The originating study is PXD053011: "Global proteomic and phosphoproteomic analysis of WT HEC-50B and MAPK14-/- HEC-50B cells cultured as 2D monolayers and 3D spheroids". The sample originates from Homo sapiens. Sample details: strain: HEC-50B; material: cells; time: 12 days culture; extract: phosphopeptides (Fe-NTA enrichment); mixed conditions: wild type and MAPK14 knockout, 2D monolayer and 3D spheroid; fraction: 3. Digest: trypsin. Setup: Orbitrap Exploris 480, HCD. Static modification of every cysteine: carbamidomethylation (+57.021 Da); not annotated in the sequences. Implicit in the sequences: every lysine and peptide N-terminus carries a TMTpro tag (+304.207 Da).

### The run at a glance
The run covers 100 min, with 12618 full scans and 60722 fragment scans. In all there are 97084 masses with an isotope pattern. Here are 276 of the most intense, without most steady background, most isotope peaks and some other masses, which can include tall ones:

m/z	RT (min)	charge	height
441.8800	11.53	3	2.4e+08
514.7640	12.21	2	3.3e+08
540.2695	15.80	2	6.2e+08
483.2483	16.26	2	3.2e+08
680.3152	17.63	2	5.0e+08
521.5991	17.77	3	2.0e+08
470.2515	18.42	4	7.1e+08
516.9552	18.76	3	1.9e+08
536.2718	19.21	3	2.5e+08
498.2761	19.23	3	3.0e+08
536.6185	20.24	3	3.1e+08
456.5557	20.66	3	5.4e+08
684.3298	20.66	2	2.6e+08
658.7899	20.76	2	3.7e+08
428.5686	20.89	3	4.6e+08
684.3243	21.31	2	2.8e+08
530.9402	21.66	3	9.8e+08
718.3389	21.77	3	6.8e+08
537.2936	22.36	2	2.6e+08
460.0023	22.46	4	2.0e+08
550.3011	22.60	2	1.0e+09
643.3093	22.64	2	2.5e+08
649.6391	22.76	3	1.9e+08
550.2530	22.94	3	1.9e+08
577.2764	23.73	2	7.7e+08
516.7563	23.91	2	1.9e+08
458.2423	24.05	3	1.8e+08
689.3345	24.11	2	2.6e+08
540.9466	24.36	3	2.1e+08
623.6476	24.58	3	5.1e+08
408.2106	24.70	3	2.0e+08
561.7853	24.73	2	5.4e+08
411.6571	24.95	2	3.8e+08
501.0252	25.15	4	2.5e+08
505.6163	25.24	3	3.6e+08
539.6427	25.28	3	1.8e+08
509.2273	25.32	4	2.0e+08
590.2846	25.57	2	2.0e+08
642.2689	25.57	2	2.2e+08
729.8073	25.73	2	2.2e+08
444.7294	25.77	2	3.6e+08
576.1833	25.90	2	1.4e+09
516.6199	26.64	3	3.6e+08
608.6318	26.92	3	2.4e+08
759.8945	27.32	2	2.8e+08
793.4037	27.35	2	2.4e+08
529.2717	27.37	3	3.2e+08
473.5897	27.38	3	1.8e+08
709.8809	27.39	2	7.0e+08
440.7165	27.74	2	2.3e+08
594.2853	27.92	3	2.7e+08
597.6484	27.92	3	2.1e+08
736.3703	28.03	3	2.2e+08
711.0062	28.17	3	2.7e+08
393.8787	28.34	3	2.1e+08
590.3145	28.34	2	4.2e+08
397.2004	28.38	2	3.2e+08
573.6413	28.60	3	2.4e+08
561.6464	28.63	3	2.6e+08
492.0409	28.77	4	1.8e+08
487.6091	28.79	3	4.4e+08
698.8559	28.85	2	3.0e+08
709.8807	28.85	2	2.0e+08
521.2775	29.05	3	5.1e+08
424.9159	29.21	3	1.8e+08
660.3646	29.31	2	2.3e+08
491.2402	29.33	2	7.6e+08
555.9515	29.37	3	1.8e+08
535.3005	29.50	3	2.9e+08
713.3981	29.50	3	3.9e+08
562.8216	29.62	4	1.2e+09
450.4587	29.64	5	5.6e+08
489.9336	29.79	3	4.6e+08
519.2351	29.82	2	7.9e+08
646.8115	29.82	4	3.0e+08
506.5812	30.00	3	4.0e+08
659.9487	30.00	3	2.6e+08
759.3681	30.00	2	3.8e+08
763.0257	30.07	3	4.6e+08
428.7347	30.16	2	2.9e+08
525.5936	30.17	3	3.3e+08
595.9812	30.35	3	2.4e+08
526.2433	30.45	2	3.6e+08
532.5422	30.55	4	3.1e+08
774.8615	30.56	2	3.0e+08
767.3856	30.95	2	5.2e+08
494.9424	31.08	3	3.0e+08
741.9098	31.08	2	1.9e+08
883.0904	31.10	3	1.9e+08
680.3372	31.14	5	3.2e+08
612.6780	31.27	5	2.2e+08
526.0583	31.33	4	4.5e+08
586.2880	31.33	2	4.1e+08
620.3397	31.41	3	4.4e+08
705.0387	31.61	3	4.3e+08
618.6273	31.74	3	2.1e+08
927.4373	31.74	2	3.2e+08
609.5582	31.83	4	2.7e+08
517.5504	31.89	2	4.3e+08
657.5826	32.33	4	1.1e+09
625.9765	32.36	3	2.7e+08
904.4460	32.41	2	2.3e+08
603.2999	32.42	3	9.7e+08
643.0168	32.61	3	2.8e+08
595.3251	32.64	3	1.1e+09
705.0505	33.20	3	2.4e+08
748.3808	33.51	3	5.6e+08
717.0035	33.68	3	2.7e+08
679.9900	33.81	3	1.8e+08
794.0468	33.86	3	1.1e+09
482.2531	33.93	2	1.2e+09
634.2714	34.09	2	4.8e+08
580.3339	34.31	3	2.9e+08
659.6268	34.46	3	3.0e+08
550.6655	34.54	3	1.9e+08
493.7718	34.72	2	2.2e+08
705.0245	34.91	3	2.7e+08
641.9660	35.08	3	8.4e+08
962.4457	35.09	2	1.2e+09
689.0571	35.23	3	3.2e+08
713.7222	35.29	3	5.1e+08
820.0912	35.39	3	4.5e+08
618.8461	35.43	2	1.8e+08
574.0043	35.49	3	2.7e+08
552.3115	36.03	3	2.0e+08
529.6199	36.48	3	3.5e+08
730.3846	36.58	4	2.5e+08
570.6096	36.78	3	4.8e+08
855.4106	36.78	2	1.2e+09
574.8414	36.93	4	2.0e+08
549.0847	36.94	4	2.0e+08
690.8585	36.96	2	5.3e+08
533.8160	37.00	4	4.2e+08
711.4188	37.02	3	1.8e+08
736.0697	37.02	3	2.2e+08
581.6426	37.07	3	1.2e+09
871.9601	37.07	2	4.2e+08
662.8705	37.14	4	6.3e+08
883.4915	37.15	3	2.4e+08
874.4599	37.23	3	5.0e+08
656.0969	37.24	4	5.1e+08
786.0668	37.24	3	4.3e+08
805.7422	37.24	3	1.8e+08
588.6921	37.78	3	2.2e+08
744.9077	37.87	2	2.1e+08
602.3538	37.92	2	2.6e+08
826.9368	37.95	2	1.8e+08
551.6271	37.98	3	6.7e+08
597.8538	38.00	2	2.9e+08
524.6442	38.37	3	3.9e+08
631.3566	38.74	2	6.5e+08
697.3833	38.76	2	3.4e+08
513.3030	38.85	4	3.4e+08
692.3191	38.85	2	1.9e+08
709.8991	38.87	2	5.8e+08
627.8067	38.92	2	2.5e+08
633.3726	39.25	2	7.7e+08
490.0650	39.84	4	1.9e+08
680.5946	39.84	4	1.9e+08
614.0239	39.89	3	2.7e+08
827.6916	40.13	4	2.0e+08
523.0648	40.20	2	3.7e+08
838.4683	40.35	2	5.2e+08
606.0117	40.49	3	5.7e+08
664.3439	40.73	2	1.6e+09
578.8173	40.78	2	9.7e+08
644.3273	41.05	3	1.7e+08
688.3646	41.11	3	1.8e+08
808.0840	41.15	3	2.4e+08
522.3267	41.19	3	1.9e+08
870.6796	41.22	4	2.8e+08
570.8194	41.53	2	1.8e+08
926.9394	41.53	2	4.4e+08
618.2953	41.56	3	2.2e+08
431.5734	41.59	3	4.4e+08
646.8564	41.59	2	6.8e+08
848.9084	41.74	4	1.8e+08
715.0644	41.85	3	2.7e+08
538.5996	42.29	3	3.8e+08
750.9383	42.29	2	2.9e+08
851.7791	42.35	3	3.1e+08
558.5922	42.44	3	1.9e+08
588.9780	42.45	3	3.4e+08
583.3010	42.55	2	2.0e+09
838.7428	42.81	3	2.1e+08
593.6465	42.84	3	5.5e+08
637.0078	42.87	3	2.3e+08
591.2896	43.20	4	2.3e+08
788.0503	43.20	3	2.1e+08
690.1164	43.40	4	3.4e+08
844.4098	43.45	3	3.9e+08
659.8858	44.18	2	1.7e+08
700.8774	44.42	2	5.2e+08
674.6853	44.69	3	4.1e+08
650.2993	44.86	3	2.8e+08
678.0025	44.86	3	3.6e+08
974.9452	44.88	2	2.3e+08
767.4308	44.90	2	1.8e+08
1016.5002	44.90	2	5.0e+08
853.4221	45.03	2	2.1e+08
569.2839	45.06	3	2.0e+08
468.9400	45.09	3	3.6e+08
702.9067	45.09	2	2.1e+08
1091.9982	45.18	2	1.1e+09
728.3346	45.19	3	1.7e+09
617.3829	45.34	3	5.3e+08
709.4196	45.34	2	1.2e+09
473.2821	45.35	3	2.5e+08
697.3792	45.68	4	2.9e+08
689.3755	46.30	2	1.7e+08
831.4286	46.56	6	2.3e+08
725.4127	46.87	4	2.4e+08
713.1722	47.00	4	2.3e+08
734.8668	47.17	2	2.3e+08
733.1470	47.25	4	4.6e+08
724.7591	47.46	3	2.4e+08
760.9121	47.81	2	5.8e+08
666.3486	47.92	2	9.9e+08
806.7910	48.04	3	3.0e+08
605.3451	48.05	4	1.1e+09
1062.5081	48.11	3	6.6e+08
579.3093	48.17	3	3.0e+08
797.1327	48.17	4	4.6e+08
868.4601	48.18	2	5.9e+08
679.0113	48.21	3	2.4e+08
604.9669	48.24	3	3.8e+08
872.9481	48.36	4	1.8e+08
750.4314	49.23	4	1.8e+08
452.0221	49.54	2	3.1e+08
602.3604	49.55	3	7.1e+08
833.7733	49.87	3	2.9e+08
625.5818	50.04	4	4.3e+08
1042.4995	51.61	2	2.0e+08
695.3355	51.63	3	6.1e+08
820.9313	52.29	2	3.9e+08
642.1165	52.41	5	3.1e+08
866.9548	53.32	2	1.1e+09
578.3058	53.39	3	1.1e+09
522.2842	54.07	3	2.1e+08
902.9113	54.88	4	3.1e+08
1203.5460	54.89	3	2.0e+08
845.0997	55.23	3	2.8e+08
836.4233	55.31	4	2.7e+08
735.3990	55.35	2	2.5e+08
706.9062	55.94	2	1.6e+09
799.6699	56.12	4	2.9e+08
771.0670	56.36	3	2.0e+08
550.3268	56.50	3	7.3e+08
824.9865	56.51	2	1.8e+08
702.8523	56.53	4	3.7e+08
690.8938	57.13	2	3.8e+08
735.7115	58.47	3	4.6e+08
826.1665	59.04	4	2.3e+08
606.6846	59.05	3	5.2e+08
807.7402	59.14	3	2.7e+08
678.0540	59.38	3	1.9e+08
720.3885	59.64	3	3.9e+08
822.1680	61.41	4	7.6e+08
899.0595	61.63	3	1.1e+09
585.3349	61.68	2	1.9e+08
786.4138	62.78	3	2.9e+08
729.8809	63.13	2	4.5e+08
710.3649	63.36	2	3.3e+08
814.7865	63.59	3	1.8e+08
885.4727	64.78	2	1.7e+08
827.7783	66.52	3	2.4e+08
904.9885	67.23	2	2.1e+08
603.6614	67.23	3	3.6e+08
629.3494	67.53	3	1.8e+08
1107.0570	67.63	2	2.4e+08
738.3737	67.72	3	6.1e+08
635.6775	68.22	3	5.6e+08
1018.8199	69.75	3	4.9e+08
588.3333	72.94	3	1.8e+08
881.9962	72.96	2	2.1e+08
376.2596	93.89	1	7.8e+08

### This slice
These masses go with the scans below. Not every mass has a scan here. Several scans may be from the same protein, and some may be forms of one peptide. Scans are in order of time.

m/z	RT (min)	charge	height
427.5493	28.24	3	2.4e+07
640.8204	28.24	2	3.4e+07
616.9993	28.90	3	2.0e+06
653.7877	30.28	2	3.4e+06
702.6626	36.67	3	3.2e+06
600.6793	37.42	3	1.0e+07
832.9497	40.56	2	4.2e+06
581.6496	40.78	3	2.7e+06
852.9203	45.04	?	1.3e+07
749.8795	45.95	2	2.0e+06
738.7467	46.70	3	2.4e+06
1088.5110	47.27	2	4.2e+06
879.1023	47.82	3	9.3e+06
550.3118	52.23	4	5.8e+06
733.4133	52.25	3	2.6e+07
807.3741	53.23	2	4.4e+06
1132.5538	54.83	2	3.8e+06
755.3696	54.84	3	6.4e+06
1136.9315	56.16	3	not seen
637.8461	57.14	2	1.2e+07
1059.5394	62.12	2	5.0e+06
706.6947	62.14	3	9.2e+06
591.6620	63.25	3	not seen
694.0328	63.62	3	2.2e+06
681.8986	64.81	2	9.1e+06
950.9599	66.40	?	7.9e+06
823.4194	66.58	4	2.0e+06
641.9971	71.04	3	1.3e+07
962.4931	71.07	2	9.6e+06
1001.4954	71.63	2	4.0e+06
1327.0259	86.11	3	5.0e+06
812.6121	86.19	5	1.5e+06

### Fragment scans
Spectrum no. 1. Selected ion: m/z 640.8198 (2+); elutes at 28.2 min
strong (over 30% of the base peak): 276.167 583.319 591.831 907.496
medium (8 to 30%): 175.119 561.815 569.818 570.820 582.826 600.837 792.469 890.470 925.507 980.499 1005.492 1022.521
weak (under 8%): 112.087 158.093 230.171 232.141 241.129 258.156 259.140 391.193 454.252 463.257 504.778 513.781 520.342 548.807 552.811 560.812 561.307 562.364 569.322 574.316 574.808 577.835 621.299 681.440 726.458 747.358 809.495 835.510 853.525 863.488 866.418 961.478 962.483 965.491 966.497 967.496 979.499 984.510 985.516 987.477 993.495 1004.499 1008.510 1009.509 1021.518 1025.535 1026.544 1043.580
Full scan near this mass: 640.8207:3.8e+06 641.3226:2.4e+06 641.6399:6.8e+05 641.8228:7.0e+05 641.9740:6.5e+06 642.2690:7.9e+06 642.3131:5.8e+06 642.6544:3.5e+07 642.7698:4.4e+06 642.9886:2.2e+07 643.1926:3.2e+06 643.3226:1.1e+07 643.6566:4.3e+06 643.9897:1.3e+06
Peaks accounted for:
112.087: immonium R-NH3
158.093: y1-NH3
175.119: y1
258.156: y2-H2O
259.140: y2-NH3
276.167: y2
391.193: y3
454.252: b5-H3PO4 2+
504.778: b6-H3PO4 2+
562.364: b2
591.831: parent-H3PO4 2+
621.299: y5-H3PO4
681.440: a3
792.469: b4-H3PO4
907.496: b5-H3PO4
Likeliest peptide: TRFT[Phospho]DTR
P(correct): 0.95

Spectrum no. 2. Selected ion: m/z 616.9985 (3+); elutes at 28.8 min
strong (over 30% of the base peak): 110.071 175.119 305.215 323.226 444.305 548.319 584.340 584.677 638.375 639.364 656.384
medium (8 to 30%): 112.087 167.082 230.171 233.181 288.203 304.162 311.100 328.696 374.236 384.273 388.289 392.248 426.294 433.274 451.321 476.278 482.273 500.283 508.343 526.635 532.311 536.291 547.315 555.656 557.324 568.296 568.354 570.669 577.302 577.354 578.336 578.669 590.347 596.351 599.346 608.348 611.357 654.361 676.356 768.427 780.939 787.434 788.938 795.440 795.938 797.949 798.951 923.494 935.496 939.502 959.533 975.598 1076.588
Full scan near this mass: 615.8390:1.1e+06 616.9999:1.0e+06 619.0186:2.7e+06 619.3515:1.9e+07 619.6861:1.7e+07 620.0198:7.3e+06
Peaks accounted for:
112.087: immonium R-NH3
175.119: y1
305.215: cleaved tag
328.696: y5 2+
392.248: b1
426.294: y3-H2O
444.305: y3
482.273: int. PDLR
548.319: b5-H3PO4 2+
584.340: parent-H3PO4 3+
584.677: parent-H3PO4 3+ M+1
638.375: y5-H2O
639.364: y5-NH3
654.361: b7-H3PO4 2+
656.384: y5
Likeliest peptide: SKS[Phospho]SDPDLRR
P(correct): 0.35
Next best: SKSS[Phospho]DPDLRR (prob. 0.35); S[Phospho]KSSDPDLRR (prob. 0.20)
Too few site-determining ions to place the modification firmly.

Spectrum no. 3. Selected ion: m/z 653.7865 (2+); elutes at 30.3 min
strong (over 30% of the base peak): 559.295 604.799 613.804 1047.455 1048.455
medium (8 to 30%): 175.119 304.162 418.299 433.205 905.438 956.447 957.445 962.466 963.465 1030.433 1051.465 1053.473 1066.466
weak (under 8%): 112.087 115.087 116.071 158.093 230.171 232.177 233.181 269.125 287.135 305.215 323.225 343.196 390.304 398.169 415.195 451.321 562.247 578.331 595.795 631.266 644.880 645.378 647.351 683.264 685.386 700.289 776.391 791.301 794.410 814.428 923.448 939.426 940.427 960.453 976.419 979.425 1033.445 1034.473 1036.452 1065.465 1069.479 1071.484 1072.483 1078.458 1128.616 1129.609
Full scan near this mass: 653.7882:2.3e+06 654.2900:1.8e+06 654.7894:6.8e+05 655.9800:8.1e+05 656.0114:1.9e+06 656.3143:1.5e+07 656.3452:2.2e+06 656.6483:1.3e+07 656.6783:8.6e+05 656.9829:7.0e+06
Peaks accounted for:
112.087: immonium R-NH3
158.093: y1-NH3
175.119: y1
287.135: y2-NH3
304.162: y2
305.215: cleaved tag
390.304: a1
415.195: y3-H2O
418.299: b1
433.205: y3
562.247: y4
578.331: b2
604.799: parent-H3PO4 2+
631.266: y5-H3PO4
647.351: b3-H3PO4
776.391: b4-H3PO4
791.301: y6-H3PO4
905.438: b5-H3PO4
1034.473: b6-H3PO4
Likeliest peptide: ICS[Phospho]EEER
P(correct): 0.95

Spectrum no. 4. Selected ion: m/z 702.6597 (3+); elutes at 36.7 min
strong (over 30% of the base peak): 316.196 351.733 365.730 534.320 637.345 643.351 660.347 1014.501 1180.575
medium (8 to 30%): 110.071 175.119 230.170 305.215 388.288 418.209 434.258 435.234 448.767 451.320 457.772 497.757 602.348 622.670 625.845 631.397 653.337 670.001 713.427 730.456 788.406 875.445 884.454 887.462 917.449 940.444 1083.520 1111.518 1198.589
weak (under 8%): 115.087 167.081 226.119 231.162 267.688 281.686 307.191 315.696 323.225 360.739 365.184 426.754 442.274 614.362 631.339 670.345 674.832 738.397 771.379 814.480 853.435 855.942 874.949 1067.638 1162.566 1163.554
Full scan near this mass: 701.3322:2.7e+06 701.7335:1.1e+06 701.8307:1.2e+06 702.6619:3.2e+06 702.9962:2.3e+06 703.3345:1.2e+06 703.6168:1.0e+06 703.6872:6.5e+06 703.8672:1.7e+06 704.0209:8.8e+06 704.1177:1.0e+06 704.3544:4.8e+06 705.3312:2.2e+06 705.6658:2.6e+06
Peaks accounted for:
175.119: y1
226.119: int. QP
231.162: b1 2+
281.686: b2 2+
305.215: cleaved tag
316.196: b3-H3PO4 2+
365.184: b3 2+
365.730: b4-H3PO4 2+
418.209: y3-NH3
435.234: y3
497.757: b6-H3PO4 2+
660.347: y5
670.001: parent-H3PO4 3+
674.832: b9-H3PO4 2+
730.456: b4-H3PO4
771.379: y6-NH3
788.406: y6
917.449: y7
1014.501: y8
1083.520: y9-H3PO4
1180.575: y10-H3PO4
Likeliest peptide: RTS[Phospho]VPS[Phospho]PEQPQPYR
P(correct): 0.85
Next best: something else (prob. 0.15)

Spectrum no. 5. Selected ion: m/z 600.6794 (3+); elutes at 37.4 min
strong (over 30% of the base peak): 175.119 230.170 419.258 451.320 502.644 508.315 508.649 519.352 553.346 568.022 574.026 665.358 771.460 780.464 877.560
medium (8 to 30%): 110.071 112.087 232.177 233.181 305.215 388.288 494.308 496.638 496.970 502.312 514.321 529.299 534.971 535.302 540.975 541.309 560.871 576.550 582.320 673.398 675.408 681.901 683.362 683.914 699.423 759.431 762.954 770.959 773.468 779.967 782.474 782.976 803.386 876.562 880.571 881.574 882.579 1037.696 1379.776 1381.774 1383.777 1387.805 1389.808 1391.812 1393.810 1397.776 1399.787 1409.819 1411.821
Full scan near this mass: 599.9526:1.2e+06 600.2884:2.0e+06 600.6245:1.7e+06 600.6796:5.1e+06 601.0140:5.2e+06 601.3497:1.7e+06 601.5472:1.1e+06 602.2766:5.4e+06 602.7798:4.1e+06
Peaks accounted for:
305.215: cleaved tag
419.258: b1
451.320: y1
519.352: y4 2+
560.871: y5-H3PO4 2+
568.022: parent-H3PO4 3+
582.320: b2
665.358: b3-H3PO4
1037.696: y4
1381.774: y6
Likeliest peptide: NYT[Phospho]PGKK
P(correct): 0.95

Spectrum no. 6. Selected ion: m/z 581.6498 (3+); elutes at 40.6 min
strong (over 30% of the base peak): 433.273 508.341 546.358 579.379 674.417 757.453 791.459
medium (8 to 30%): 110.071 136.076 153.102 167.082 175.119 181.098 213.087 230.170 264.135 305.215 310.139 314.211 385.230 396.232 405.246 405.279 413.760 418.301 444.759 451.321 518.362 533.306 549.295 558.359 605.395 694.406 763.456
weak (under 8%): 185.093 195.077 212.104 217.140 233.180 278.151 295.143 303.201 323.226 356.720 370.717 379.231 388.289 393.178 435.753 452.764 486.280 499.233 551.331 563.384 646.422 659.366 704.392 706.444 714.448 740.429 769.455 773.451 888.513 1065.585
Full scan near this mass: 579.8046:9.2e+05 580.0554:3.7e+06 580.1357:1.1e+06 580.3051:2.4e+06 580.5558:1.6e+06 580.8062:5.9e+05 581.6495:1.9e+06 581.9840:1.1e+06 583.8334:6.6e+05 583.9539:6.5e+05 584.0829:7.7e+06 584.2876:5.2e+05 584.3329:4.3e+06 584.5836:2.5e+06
Peaks accounted for:
185.093: int. PD-CO
213.087: int. PD
305.215: cleaved tag
310.139: int. PPD
396.232: y5 2+
405.279: a1
433.273: b1
435.753: y6-H2O 2+
444.759: y6 2+
451.321: y1
486.280: y7-H3PO4 2+
508.341: y2
518.362: a2
546.358: b2
579.379: y3
646.422: a3
674.417: b3
694.406: y4
757.453: b4-H3PO4
773.451: y5-H2O
791.459: y5
888.513: y6
Likeliest peptide: QIQT[Phospho]PPDAGK
P(correct): 0.99

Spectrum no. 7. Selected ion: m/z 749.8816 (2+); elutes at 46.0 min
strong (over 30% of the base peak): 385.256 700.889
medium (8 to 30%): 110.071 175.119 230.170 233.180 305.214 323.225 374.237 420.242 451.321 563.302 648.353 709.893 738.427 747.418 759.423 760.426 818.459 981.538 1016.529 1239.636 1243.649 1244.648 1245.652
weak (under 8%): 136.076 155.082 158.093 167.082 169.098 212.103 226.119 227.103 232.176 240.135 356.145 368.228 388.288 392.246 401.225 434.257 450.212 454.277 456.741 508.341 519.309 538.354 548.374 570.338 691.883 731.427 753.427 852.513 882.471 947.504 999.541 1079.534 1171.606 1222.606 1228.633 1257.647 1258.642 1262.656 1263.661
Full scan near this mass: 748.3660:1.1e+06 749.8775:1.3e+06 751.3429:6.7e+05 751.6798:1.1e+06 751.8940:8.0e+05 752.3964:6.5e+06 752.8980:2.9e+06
Peaks accounted for:
158.093: y1-NH3
175.119: y1
305.214: cleaved tag
368.228: y3-NH3
385.256: y3
392.246: a1
420.242: b1
454.277: y4-H3PO4
519.309: b2
648.353: b3
700.889: parent-H3PO4 2+
747.418: b4
753.427: y7-H3PO4
818.459: b5
882.471: y8-H3PO4
947.504: b6
981.538: y9-H3PO4
1016.529: b7-H3PO4
Likeliest peptide: DVEVAES[Phospho]PLR
P(correct): 0.99

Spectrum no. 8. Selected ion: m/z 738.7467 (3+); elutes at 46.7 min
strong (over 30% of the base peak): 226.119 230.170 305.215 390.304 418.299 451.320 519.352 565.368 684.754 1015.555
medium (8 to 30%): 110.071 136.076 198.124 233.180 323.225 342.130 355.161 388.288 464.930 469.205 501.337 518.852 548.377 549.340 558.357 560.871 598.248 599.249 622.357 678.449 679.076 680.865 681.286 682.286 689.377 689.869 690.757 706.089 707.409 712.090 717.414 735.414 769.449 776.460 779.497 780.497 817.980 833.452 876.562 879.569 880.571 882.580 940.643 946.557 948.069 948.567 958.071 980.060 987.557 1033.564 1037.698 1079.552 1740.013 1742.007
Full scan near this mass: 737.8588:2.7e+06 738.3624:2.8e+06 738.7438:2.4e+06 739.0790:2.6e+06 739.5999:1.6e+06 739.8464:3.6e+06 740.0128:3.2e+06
Against scan 5, the neutral mass is about 414.20 Da heavier. The peaks in common include that scan's y1, y4 and y4 2+. Shifted by that mass: that scan's b1 to 833.452 (b5 here).
Peaks accounted for:
136.076: immonium Y
305.215: cleaved tag
390.304: a1
418.299: b1
451.320: y1
501.337: b2-CH4SO
519.352: y4 2+
558.357: b3-CH4SO
560.871: y5-H3PO4 2+
622.357: b3
706.089: parent-H3PO4 3+
717.414: parent-CH4SO 3+
769.449: b5-CH4SO
776.460: y9-H3PO4 2+
833.452: b5
940.643: y3
1037.698: y4
1079.552: b7-H3PO4
Likeliest peptide: IM[Oxidation]GPNYT[Phospho]PGKK
P(correct): 0.99

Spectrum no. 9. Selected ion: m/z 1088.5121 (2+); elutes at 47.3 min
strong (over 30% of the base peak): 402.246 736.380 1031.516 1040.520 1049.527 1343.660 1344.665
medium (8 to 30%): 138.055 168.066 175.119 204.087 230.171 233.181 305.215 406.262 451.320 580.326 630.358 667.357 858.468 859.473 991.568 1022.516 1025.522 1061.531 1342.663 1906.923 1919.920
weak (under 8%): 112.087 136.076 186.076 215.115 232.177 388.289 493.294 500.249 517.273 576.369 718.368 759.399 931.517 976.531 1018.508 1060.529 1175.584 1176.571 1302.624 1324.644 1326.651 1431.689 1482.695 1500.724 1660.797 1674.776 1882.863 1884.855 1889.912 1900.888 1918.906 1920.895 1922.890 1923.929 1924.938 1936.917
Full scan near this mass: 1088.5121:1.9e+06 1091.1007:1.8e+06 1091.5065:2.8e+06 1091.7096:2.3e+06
Peaks accounted for:
112.087: immonium R-NH3
175.119: y1
215.115: y2-NH3
305.215: cleaved tag
402.246: y4
406.262: b1
493.294: b2
500.249: y5-NH3
517.273: y5
580.326: b3
630.358: y6
667.357: b4
736.380: b5-H3PO4
759.399: y7
858.468: y8
859.473: y8 M+1
1018.508: b8-H3PO4
1060.529: y10
1324.644: y13-H2O
1342.663: y13
Likeliest peptide: TSSSS[Phospho]PANSDVEIDGIGR
P(correct): 0.98

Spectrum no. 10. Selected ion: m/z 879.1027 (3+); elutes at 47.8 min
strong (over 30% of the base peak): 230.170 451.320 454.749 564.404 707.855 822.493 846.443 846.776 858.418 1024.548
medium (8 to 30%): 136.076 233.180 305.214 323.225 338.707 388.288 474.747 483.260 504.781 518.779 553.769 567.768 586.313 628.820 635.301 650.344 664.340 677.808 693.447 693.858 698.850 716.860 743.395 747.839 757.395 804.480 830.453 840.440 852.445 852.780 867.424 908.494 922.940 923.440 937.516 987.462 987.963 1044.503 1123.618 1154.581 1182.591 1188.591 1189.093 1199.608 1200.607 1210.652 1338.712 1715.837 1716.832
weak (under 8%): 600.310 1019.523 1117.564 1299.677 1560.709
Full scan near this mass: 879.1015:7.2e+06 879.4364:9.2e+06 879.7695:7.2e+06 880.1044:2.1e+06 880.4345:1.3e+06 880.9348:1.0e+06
Peaks accounted for:
136.076: immonium Y
305.214: cleaved tag
338.707: b3 2+
451.320: y1
454.749: b5-H3PO4 2+
483.260: b6-H3PO4 2+
518.779: b7-H3PO4 2+
564.404: y2
567.768: b7 2+
600.310: b8-H3PO4 2+
628.820: b9-H3PO4 2+
664.340: b10-H3PO4 2+
677.808: b9 2+
693.447: y3
707.855: b11-H3PO4 2+
747.839: b11-H2O 2+
757.395: b12-H3PO4 2+
804.480: y4-H2O
822.493: y4
846.443: parent-H3PO4 3+
846.776: parent-H3PO4 3+ M+1
858.418: b14-H3PO4 2+
908.494: b5-H3PO4
922.940: b15-H3PO4 2+
923.440: b15-H3PO4 2+ M+1
937.516: y5
987.462: b16-H3PO4 2+
987.963: b16-H3PO4 2+ M+1
1024.548: y6
1123.618: y7
1199.608: b8-H3PO4
1210.652: y8
1338.712: y10
1715.837: b14-H3PO4
1716.832: b14-H3PO4 M+1
Likeliest peptide: SQRYS[Phospho]GAYGASVSDEELK
P(correct): 0.95

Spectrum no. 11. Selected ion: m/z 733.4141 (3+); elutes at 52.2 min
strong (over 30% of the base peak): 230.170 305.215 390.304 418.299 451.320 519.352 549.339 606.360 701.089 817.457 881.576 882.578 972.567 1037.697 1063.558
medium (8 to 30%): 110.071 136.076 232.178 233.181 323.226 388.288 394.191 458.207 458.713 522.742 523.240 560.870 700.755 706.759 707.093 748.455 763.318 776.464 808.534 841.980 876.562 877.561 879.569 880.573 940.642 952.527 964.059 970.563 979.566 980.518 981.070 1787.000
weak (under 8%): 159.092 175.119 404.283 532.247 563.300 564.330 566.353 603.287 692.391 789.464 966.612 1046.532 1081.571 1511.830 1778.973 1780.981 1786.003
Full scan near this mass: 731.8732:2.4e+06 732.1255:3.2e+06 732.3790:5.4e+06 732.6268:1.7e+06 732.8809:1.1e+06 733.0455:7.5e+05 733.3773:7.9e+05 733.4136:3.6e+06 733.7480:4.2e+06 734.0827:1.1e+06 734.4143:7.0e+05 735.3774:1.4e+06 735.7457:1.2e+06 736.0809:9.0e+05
Against scan 8, this peptide measures about 16.00 Da lighter. The peaks in common include that scan's b1, y1, y3, y4 and y4 2+. Moved by the same mass: that scan's b3 to 606.360, b5 to 817.457.
Peaks accounted for:
136.076: immonium Y
305.215: cleaved tag
390.304: a1
418.299: b1
451.320: y1
519.352: y4 2+
549.339: b2
560.870: y5-H3PO4 2+
606.360: b3
700.755: parent-H3PO4 3+
701.089: parent-H3PO4 3+ M+1
776.464: y9-H3PO4 2+
789.464: a5
817.457: b5
841.980: y10-H3PO4 2+
940.642: y3
952.527: a6
980.518: b6
1037.697: y4
1063.558: b7-H3PO4
Likeliest peptide: IMGPNYT[Phospho]PGKK
P(correct): 0.99

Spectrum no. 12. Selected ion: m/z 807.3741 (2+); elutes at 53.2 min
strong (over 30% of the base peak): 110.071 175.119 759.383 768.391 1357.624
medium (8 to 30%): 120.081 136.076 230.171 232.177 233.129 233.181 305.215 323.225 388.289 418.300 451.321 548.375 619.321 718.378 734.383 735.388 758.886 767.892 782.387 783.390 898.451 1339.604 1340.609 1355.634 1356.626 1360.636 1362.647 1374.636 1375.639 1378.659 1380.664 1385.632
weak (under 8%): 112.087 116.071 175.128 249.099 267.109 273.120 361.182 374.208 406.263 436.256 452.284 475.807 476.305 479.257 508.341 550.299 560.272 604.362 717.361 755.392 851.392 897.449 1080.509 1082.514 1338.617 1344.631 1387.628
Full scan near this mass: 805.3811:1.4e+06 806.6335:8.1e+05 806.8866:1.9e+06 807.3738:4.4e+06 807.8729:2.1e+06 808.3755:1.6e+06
Peaks accounted for:
112.087: immonium R-NH3
136.076: immonium Y
175.119: y1
273.120: y2-NH3
305.215: cleaved tag
361.182: y3
436.256: b1
550.299: b2
619.321: b3-H3PO4
717.361: y6-NH3
734.383: y6
782.387: b4-H3PO4
897.449: y7
1080.509: y9-H3PO4
Likeliest peptide: MNS[Phospho]YPYLADR
P(correct): 0.99

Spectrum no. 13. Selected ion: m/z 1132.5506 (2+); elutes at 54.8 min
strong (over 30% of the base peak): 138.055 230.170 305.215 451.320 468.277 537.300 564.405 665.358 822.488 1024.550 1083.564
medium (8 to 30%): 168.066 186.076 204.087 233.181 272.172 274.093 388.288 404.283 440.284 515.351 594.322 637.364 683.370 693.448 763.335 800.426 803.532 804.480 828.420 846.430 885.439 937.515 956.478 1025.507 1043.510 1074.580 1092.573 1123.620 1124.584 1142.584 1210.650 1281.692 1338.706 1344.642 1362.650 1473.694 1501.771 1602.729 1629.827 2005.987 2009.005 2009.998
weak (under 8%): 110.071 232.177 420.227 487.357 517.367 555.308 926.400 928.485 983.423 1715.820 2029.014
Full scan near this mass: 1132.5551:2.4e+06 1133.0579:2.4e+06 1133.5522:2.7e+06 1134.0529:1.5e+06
Relative to scan 10, the neutral mass is about 371.20 Da lighter. Shared peaks include scan 10's y2, y3, y4, y5, y6, y7, y8 and y10.
Peaks accounted for:
305.215: cleaved tag
440.284: a1
451.320: y1
468.277: b1
537.300: b2-H3PO4
564.405: y2
594.322: b3-H3PO4
665.358: b4-H3PO4
693.448: y3
763.335: b4
804.480: y4-H2O
822.488: y4
828.420: b5-H3PO4
885.439: b6-H3PO4
926.400: b5
937.515: y5
956.478: b7-H3PO4
983.423: b6
1024.550: y6
1043.510: b8-H3PO4
1083.564: parent-H3PO4 2+
1123.620: y7
1142.584: b9-H3PO4
1210.650: y8
1281.692: y9
1338.706: y10
1344.642: b11-H3PO4
1473.694: b12-H3PO4
1501.771: y11
1602.729: b13-H3PO4
1629.827: y13
1715.820: b14-H3PO4
Likeliest peptide: YS[Phospho]GAYGASVSDEELK
P(correct): 0.99

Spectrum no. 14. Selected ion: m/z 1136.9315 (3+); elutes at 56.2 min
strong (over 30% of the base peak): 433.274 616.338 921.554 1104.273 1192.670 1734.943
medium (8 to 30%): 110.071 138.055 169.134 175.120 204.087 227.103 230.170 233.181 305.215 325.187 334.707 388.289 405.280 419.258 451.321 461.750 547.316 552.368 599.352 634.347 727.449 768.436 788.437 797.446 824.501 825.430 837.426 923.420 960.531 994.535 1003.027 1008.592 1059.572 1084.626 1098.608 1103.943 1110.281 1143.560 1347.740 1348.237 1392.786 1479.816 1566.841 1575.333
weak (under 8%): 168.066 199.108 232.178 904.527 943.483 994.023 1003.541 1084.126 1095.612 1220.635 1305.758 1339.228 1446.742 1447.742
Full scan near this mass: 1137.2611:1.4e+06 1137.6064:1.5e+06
Peaks accounted for:
175.120: y1
199.108: int. PT
305.215: cleaved tag
419.258: b1
547.316: b2
616.338: b3-H3PO4
727.449: y6
788.437: b9-H3PO4 2+
824.501: y7
837.426: b9 2+
904.527: y8-NH3
921.554: y8
943.483: b6-H3PO4
960.531: int. PTEAEK
1003.027: b14-H3PO4 2+
1008.592: y9
1059.572: b15-H3PO4 2+
1084.126: y18 2+
1084.626: y18 2+ M+1
1095.612: y10
1103.943: parent-H3PO4 3+
1104.273: parent-H3PO4 3+ M+1
1143.560: b8-H3PO4
1192.670: y11
1305.758: y12
1339.228: y23-NH3 2+
1347.740: y23 2+
1348.237: y23 2+ M+1
1392.786: y13
1479.816: y14
1566.841: y15
1734.943: y17
Likeliest peptide: NQS[Phospho]PTEAEKPASSSLPSSPPPQLLTR as its M+1 isotope
P(correct): 0.85
Next best: NQSPT[Phospho]EAEKPASSSLPSSPPPQLLTR as its M+1 isotope (prob. 0.10)
Too few site-determining ions to place the modification firmly.

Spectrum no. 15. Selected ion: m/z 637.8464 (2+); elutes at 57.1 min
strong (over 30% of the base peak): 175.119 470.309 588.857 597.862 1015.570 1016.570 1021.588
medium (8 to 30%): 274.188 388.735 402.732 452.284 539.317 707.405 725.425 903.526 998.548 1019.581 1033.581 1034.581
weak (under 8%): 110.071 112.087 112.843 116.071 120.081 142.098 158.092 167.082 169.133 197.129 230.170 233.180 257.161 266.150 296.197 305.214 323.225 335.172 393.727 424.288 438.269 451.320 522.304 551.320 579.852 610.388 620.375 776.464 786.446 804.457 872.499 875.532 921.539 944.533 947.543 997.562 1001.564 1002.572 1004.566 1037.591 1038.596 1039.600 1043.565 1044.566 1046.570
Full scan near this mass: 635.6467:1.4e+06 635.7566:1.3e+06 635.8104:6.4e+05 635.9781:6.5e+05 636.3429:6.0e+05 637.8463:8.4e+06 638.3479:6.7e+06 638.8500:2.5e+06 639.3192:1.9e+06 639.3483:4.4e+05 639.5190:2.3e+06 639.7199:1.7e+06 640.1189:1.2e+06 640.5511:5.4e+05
Peaks accounted for:
112.087: immonium R-NH3
120.081: immonium F
158.092: y1-NH3
169.133: int. PV-CO
175.119: y1
197.129: int. PV
257.161: y2-NH3
274.188: y2
296.197: int. PVV
305.214: cleaved tag
424.288: a1
452.284: b1
470.309: y4
539.317: b2
588.857: parent-H3PO4 2+
610.388: a3
620.375: b3-H2O
707.405: b4-H3PO4
725.425: y7-H3PO4
804.457: b5-H3PO4
903.526: b6-H3PO4
Likeliest peptide: FSVS[Phospho]PVVR
P(correct): 0.99

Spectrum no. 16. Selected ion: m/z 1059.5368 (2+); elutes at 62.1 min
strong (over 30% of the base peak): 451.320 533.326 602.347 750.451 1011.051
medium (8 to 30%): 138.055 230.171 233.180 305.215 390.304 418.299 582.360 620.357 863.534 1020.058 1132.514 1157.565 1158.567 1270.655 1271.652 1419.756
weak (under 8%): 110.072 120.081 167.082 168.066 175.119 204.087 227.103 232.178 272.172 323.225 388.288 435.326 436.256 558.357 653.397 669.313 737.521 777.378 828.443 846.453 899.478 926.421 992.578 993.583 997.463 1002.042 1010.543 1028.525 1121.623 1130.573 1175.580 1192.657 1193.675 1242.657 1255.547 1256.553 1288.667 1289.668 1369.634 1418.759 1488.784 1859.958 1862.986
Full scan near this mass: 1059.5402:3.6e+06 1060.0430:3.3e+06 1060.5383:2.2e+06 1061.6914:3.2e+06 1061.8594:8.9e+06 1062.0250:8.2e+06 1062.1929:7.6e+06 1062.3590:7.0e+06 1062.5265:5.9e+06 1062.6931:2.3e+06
Peaks accounted for:
227.103: int. PE
305.215: cleaved tag
390.304: a1
418.299: b1
451.320: y1
533.326: b2
582.360: y2
602.347: b3-H3PO4
653.397: y3
669.313: int. PEAEEL
750.451: y4
828.443: b5-H3PO4
863.534: y5
899.478: b6-H3PO4
926.421: b5
992.578: y6
993.583: y6 M+1
997.463: b6
1010.543: parent-H3PO4 2+
1028.525: b7-H3PO4
1121.623: y7
1157.565: b8-H3PO4
1158.567: b8-H3PO4 M+1
1192.657: y8
1255.547: b8
1256.553: b8 M+1
1270.655: b9-H3PO4
1271.652: b9-H3PO4 M+1
1418.759: y10
1419.756: y10 M+1
Likeliest peptide: LDS[Phospho]PEAEELPAMK
P(correct): 0.99

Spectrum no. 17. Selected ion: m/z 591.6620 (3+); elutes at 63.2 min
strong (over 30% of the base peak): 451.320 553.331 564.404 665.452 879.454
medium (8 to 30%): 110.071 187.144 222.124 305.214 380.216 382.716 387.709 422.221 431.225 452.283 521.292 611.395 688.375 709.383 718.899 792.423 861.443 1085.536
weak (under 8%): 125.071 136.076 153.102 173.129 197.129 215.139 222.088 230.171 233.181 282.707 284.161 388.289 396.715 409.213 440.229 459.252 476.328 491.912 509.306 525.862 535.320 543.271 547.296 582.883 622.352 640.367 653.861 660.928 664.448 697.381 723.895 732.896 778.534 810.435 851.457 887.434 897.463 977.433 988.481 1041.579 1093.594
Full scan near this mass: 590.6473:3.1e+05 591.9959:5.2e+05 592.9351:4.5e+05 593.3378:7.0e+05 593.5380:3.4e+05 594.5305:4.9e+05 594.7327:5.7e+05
Peaks accounted for:
187.144: int. LT-CO
197.129: int. LT-H2O
215.139: int. LT
282.707: y2 2+
305.214: cleaved tag
451.320: y1
452.283: b1
535.320: b2-H2O
553.331: b2
564.404: y2
622.352: b3-H2O
640.367: b3
665.452: y3
709.383: b4-H3PO4
778.534: y4
810.435: b5-H3PO4
897.463: b6-H3PO4
977.433: b6-H2O
Likeliest peptide: FTSS[Phospho]TSLTLK
P(correct): 0.70
Next best: FTSSTS[Phospho]LTLK (prob. 0.10); FTSST[Phospho]SLTLK (prob. 0.10); FTS[Phospho]STSLTLK (prob. 0.05)
Too few site-determining ions to place the modification firmly.

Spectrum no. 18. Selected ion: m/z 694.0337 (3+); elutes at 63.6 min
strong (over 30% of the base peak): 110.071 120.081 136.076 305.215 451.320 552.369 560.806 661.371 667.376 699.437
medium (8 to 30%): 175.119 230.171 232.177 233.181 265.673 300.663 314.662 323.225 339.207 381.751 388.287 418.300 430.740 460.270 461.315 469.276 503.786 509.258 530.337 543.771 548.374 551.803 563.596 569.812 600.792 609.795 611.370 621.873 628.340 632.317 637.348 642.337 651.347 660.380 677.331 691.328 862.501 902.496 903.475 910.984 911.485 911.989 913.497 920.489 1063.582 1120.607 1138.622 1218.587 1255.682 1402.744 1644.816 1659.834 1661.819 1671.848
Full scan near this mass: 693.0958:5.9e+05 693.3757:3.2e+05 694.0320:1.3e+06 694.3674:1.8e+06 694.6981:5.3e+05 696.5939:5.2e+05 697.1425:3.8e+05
Peaks accounted for:
120.081: immonium F
136.076: immonium Y
265.673: b2-H3PO4 2+
305.215: cleaved tag
314.662: b2 2+
339.207: b3-H3PO4 2+
451.320: y1
460.270: b5-H3PO4 2+
461.315: b1
503.786: b6-H3PO4 2+
509.258: b5 2+
530.337: b2-H3PO4
543.771: b6-H2O 2+
552.369: y2
560.806: b7-H3PO4 2+
600.792: b7-H2O 2+
609.795: b7 2+
642.337: b8-H3PO4 2+
661.371: parent-H3PO4 3+
691.328: b8 2+
699.437: y3
862.501: y4
1063.582: y6
1120.607: b7-H3PO4
1218.587: b7
Likeliest peptide: RS[Phospho]FLESNYFTK
P(correct): 0.99

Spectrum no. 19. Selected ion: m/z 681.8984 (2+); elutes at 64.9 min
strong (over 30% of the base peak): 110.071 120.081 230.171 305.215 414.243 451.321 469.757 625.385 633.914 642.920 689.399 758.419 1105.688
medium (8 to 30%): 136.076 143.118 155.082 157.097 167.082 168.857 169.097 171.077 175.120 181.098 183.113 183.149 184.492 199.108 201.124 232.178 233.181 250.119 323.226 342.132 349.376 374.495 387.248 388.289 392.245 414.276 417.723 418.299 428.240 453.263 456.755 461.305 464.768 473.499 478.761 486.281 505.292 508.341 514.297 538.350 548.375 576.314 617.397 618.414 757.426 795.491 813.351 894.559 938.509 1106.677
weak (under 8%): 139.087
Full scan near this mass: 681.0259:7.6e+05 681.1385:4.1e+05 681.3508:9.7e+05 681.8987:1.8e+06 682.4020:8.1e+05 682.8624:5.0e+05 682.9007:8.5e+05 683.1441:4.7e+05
Peaks accounted for: none made
Likeliest peptide: none found

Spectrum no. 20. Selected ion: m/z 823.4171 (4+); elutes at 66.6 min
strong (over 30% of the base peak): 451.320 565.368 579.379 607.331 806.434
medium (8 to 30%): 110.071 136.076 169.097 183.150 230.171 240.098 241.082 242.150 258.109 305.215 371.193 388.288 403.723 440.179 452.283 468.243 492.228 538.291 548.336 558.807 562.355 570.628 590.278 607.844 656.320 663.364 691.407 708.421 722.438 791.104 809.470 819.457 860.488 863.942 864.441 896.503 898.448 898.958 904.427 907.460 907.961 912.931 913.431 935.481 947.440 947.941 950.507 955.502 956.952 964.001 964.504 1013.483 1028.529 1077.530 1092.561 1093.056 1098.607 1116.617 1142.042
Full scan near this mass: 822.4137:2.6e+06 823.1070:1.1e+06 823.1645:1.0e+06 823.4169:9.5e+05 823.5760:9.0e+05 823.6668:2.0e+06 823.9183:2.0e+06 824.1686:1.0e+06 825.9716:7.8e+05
Peaks accounted for:
240.098: int. QE-H2O
242.150: int. LQ
258.109: int. QE
305.215: cleaved tag
371.193: int. LQE
451.320: y1
452.283: b1
548.336: int. DK
562.355: y2-NH3
565.368: b2
579.379: y2
663.364: int. DKD
691.407: b4-H3PO4
708.421: y3
806.434: b5-H3PO4
809.470: y4
863.942: b10-H3PO4 2+
864.441: b10-H3PO4 2+ M+1
896.503: y5
907.460: b11-H3PO4 2+
907.961: b11-H3PO4 2+ M+1
912.931: b10 2+
913.431: b10 2+ M+1
935.481: b6-H3PO4
947.440: b11-H2O 2+
947.941: b11-NH3 2+
964.001: b12-H3PO4 2+
964.504: b12-H3PO4 2+ M+1
1092.561: b14-H3PO4 2+
1093.056: b14-H3PO4 2+ M+1
Likeliest peptide: FLGS[Phospho]DEEDKDSLQELSTEQK
P(correct): 0.99

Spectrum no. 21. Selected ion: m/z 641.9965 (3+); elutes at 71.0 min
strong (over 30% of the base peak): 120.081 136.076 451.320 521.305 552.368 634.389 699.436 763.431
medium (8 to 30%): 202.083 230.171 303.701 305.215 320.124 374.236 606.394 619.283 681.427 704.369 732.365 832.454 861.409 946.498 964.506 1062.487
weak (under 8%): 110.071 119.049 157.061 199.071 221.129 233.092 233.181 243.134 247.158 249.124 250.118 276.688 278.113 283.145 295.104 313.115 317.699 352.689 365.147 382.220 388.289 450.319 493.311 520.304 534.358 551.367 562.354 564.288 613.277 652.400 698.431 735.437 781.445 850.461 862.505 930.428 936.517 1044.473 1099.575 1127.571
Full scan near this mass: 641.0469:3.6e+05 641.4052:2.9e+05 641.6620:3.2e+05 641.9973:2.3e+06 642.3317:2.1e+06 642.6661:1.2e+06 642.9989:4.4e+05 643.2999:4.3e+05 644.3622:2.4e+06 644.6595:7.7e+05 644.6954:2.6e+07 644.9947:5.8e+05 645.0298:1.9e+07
Compared with scan 18, the neutral mass is about 156.11 Da lighter. Shared peaks include that scan's y1, y2, y3 and y4. Moved by the same mass: that scan's b7 to 1062.487 (b6 here).
Peaks accounted for:
120.081: immonium F
136.076: immonium Y
202.083: int. SN
221.129: int. FT-CO
243.134: int. LE
249.124: int. FT
250.118: int. NY-CO
276.688: y2 2+
278.113: int. NY
305.215: cleaved tag
365.147: int. SNY
451.320: y1
521.305: b2-H3PO4
534.358: y2-H2O
552.368: y2
619.283: b2
634.389: b3-H3PO4
681.427: y3-H2O
699.436: y3
704.369: a3
732.365: b3
763.431: b4-H3PO4
850.461: b5-H3PO4
861.409: b4
862.505: y4
930.428: b5-H2O
964.506: b6-H3PO4
1044.473: b6-H2O
1062.487: b6
1127.571: b7-H3PO4
Likeliest peptide: S[Phospho]FLESNYFTK
P(correct): 0.99

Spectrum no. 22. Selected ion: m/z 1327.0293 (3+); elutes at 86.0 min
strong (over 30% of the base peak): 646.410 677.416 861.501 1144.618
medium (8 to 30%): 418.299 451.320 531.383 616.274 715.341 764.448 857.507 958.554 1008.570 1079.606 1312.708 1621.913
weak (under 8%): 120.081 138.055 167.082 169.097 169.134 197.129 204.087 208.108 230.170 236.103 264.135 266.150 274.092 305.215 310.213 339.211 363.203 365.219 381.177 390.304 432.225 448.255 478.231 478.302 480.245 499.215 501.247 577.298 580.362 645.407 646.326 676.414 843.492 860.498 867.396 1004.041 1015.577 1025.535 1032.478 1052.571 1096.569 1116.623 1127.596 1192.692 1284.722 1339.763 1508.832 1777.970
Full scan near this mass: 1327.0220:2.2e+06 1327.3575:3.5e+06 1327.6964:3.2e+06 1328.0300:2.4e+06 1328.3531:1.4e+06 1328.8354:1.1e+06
Peaks accounted for:
120.081: immonium F
169.097: int. PA
169.134: int. PV-CO
197.129: int. PV
266.150: int. PAP
305.215: cleaved tag
310.213: int. PVL
339.211: y3 2+
363.203: int. PPPA
365.219: int. PAPV
381.177: int. PPAD
390.304: a1
418.299: b1
451.320: y1
478.231: int. PPPAD
478.302: int. PAPVL
480.245: int. PPADV
499.215: int. PNTGE
531.383: b2
577.298: int. PPPADV
580.362: y2
646.410: b3
677.416: y3
764.448: y4
843.492: y5-H2O
857.507: b5
861.501: y5
958.554: b6
1004.041: y16 2+
1008.570: y6
1015.577: b7
1052.571: y17 2+
1079.606: y7
1116.623: a8
1127.596: b8-NH3
1144.618: b8
1192.692: y8
1312.708: b10
1339.763: y9
1508.832: b12
1621.913: b13
1777.970: b15-H3PO4
Likeliest peptide: ILDPNTGEPAPVLSS[Phospho]PPPADVSTFLAFPSPEK
P(correct): 0.80
Next best: ILDPNTGEPAPVLS[Phospho]SPPPADVSTFLAFPSPEK (prob. 0.15)
Too few site-determining ions to place the modification firmly.

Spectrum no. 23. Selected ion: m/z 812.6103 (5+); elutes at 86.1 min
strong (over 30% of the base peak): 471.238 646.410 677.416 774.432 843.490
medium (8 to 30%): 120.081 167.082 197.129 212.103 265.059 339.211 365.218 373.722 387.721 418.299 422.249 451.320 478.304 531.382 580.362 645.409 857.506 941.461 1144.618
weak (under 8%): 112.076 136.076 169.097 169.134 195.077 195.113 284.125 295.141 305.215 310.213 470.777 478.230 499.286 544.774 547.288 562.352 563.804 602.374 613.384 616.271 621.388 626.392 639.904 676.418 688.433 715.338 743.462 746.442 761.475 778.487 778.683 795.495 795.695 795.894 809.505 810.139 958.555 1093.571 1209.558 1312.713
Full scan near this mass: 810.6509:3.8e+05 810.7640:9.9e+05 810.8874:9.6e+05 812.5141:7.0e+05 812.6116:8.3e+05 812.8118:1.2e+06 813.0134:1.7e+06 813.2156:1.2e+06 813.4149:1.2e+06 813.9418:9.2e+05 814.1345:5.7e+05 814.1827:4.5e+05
Peaks accounted for:
120.081: immonium F
169.097: int. PA
169.134: int. PV-CO
195.113: int. PP
197.129: int. PV
212.103: int. PN
265.059: int. S[Phospho]P
284.125: int. GEP
305.215: cleaved tag
310.213: int. PVL
339.211: y3 2+
365.218: int. PAPV
373.722: y4-H3PO4 2+
418.299: b1
422.249: y5-H3PO4 2+
451.320: y1
471.238: y5 2+
478.230: int. PPPAD
478.304: int. PAPVL
531.382: b2
544.774: y6 2+
562.352: y2-H2O
580.362: y2
646.410: b3
677.416: y3
743.462: b4
746.442: y4-H3PO4
795.894: y11-NH3 2+
843.490: y5-H3PO4
857.506: b5
941.461: y5
958.555: b6
1144.618: b8
1312.713: b10
Likeliest peptide: ILDPNTGEPAPVLSS[Phospho]PPPADVSTFLAFPS[Phospho]PEK
P(correct): 0.50
Next best: ILDPNTGEPAPVLSSPPPADVS[Phospho]TFLAFPS[Phospho]PEK (prob. 0.15); ILDPNTGEPAPVLS[Phospho]SPPPADVSTFLAFPS[Phospho]PEK (prob. 0.10); ILDPNTGEPAPVLSSPPPADVST[Phospho]FLAFPS[Phospho]PEK (prob. 0.10)
Too few site-determining ions to place the modification firmly.

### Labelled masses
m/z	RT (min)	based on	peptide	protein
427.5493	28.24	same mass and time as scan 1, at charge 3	TRFT[Phospho]DTR	EEF2
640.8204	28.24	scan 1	TRFT[Phospho]DTR	EEF2
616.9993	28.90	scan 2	SKS[Phospho]SDPDLRR (site uncertain)	ZFC3H1
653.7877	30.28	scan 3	ICS[Phospho]EEER	CHCHD3
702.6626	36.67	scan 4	RTS[Phospho]VPS[Phospho]PEQPQPYR	DENND1A
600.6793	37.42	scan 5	NYT[Phospho]PGKK	EEF2
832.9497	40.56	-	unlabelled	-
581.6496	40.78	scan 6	QIQT[Phospho]PPDAGK	TAF3
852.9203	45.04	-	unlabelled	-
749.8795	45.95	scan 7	DVEVAES[Phospho]PLR	NUP88
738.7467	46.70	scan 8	IM[Oxidation]GPNYT[Phospho]PGKK	EEF2
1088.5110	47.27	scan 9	TSSSS[Phospho]PANSDVEIDGIGR	ZFC3H1
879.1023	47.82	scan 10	SQRYS[Phospho]GAYGASVSDEELK	CHCHD3
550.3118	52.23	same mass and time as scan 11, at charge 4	IMGPNYT[Phospho]PGKK	EEF2
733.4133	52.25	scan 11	IMGPNYT[Phospho]PGKK	EEF2
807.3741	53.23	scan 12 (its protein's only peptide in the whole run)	MNS[Phospho]YPYLADR	RBM7 (rests on one peptide)
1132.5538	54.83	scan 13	YS[Phospho]GAYGASVSDEELK	CHCHD3
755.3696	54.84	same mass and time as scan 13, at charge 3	YS[Phospho]GAYGASVSDEELK	CHCHD3
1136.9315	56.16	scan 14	NQS[Phospho]PTEAEKPASSSLPSSPPPQLLTR as its M+1 isotope (site uncertain)	NUP88
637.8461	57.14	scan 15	FSVS[Phospho]PVVR	EEF2
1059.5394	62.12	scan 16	LDS[Phospho]PEAEELPAMK	TAF3
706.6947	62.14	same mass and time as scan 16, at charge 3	LDS[Phospho]PEAEELPAMK	TAF3
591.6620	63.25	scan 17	FTSS[Phospho]TSLTLK (site uncertain)	NUP88
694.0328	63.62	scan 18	RS[Phospho]FLESNYFTK	ZFC3H1
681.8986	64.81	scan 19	unlabelled	-
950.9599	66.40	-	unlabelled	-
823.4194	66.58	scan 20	FLGS[Phospho]DEEDKDSLQELSTEQK	NUP88
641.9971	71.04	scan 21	S[Phospho]FLESNYFTK	ZFC3H1
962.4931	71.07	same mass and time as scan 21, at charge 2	S[Phospho]FLESNYFTK	ZFC3H1
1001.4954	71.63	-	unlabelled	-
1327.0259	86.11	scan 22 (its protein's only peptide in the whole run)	ILDPNTGEPAPVLSS[Phospho]PPPADVSTFLAFPSPEK (site uncertain)	RANGAP1 (rests on one peptide)
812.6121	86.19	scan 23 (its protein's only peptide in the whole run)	ILDPNTGEPAPVLSS[Phospho]PPPADVSTFLAFPS[Phospho]PEK (site uncertain)	RANGAP1 (rests on one peptide)

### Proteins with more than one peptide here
- Scans 1, 5, 8, 11 and 15: 4 peptides of Elongation factor 2 (EEF2, P13639). These scans cover residues 54-60, 429-439 and 499-506 of its 858 residues.
- Scans 2, 9, 18 and 21: 4 peptides of Zinc finger C3H1 domain-containing protein (ZFC3H1, O60293). These scans cover residues 500-509, 801-818 and 1045-1055 of its 1989 residues.
- Scans 3, 10 and 13: 3 peptides of MICOS complex subunit MIC19 (CHCHD3, Q9NX63). These scans cover residues 46-63 and 111-117 of its 227 residues.
- Scans 6 and 16: 2 peptides of Transcription initiation factor TFIID subunit 3 (TAF3, Q5VWG9). These scans cover residues 181-193 and 361-370 of its 929 residues.
- Scans 7, 14, 17 and 20: 4 peptides of Nuclear pore complex protein Nup88 (NUP88, Q99567). These scans cover residues 33-58, 165-174, 427-446 and 511-520 of its 741 residues.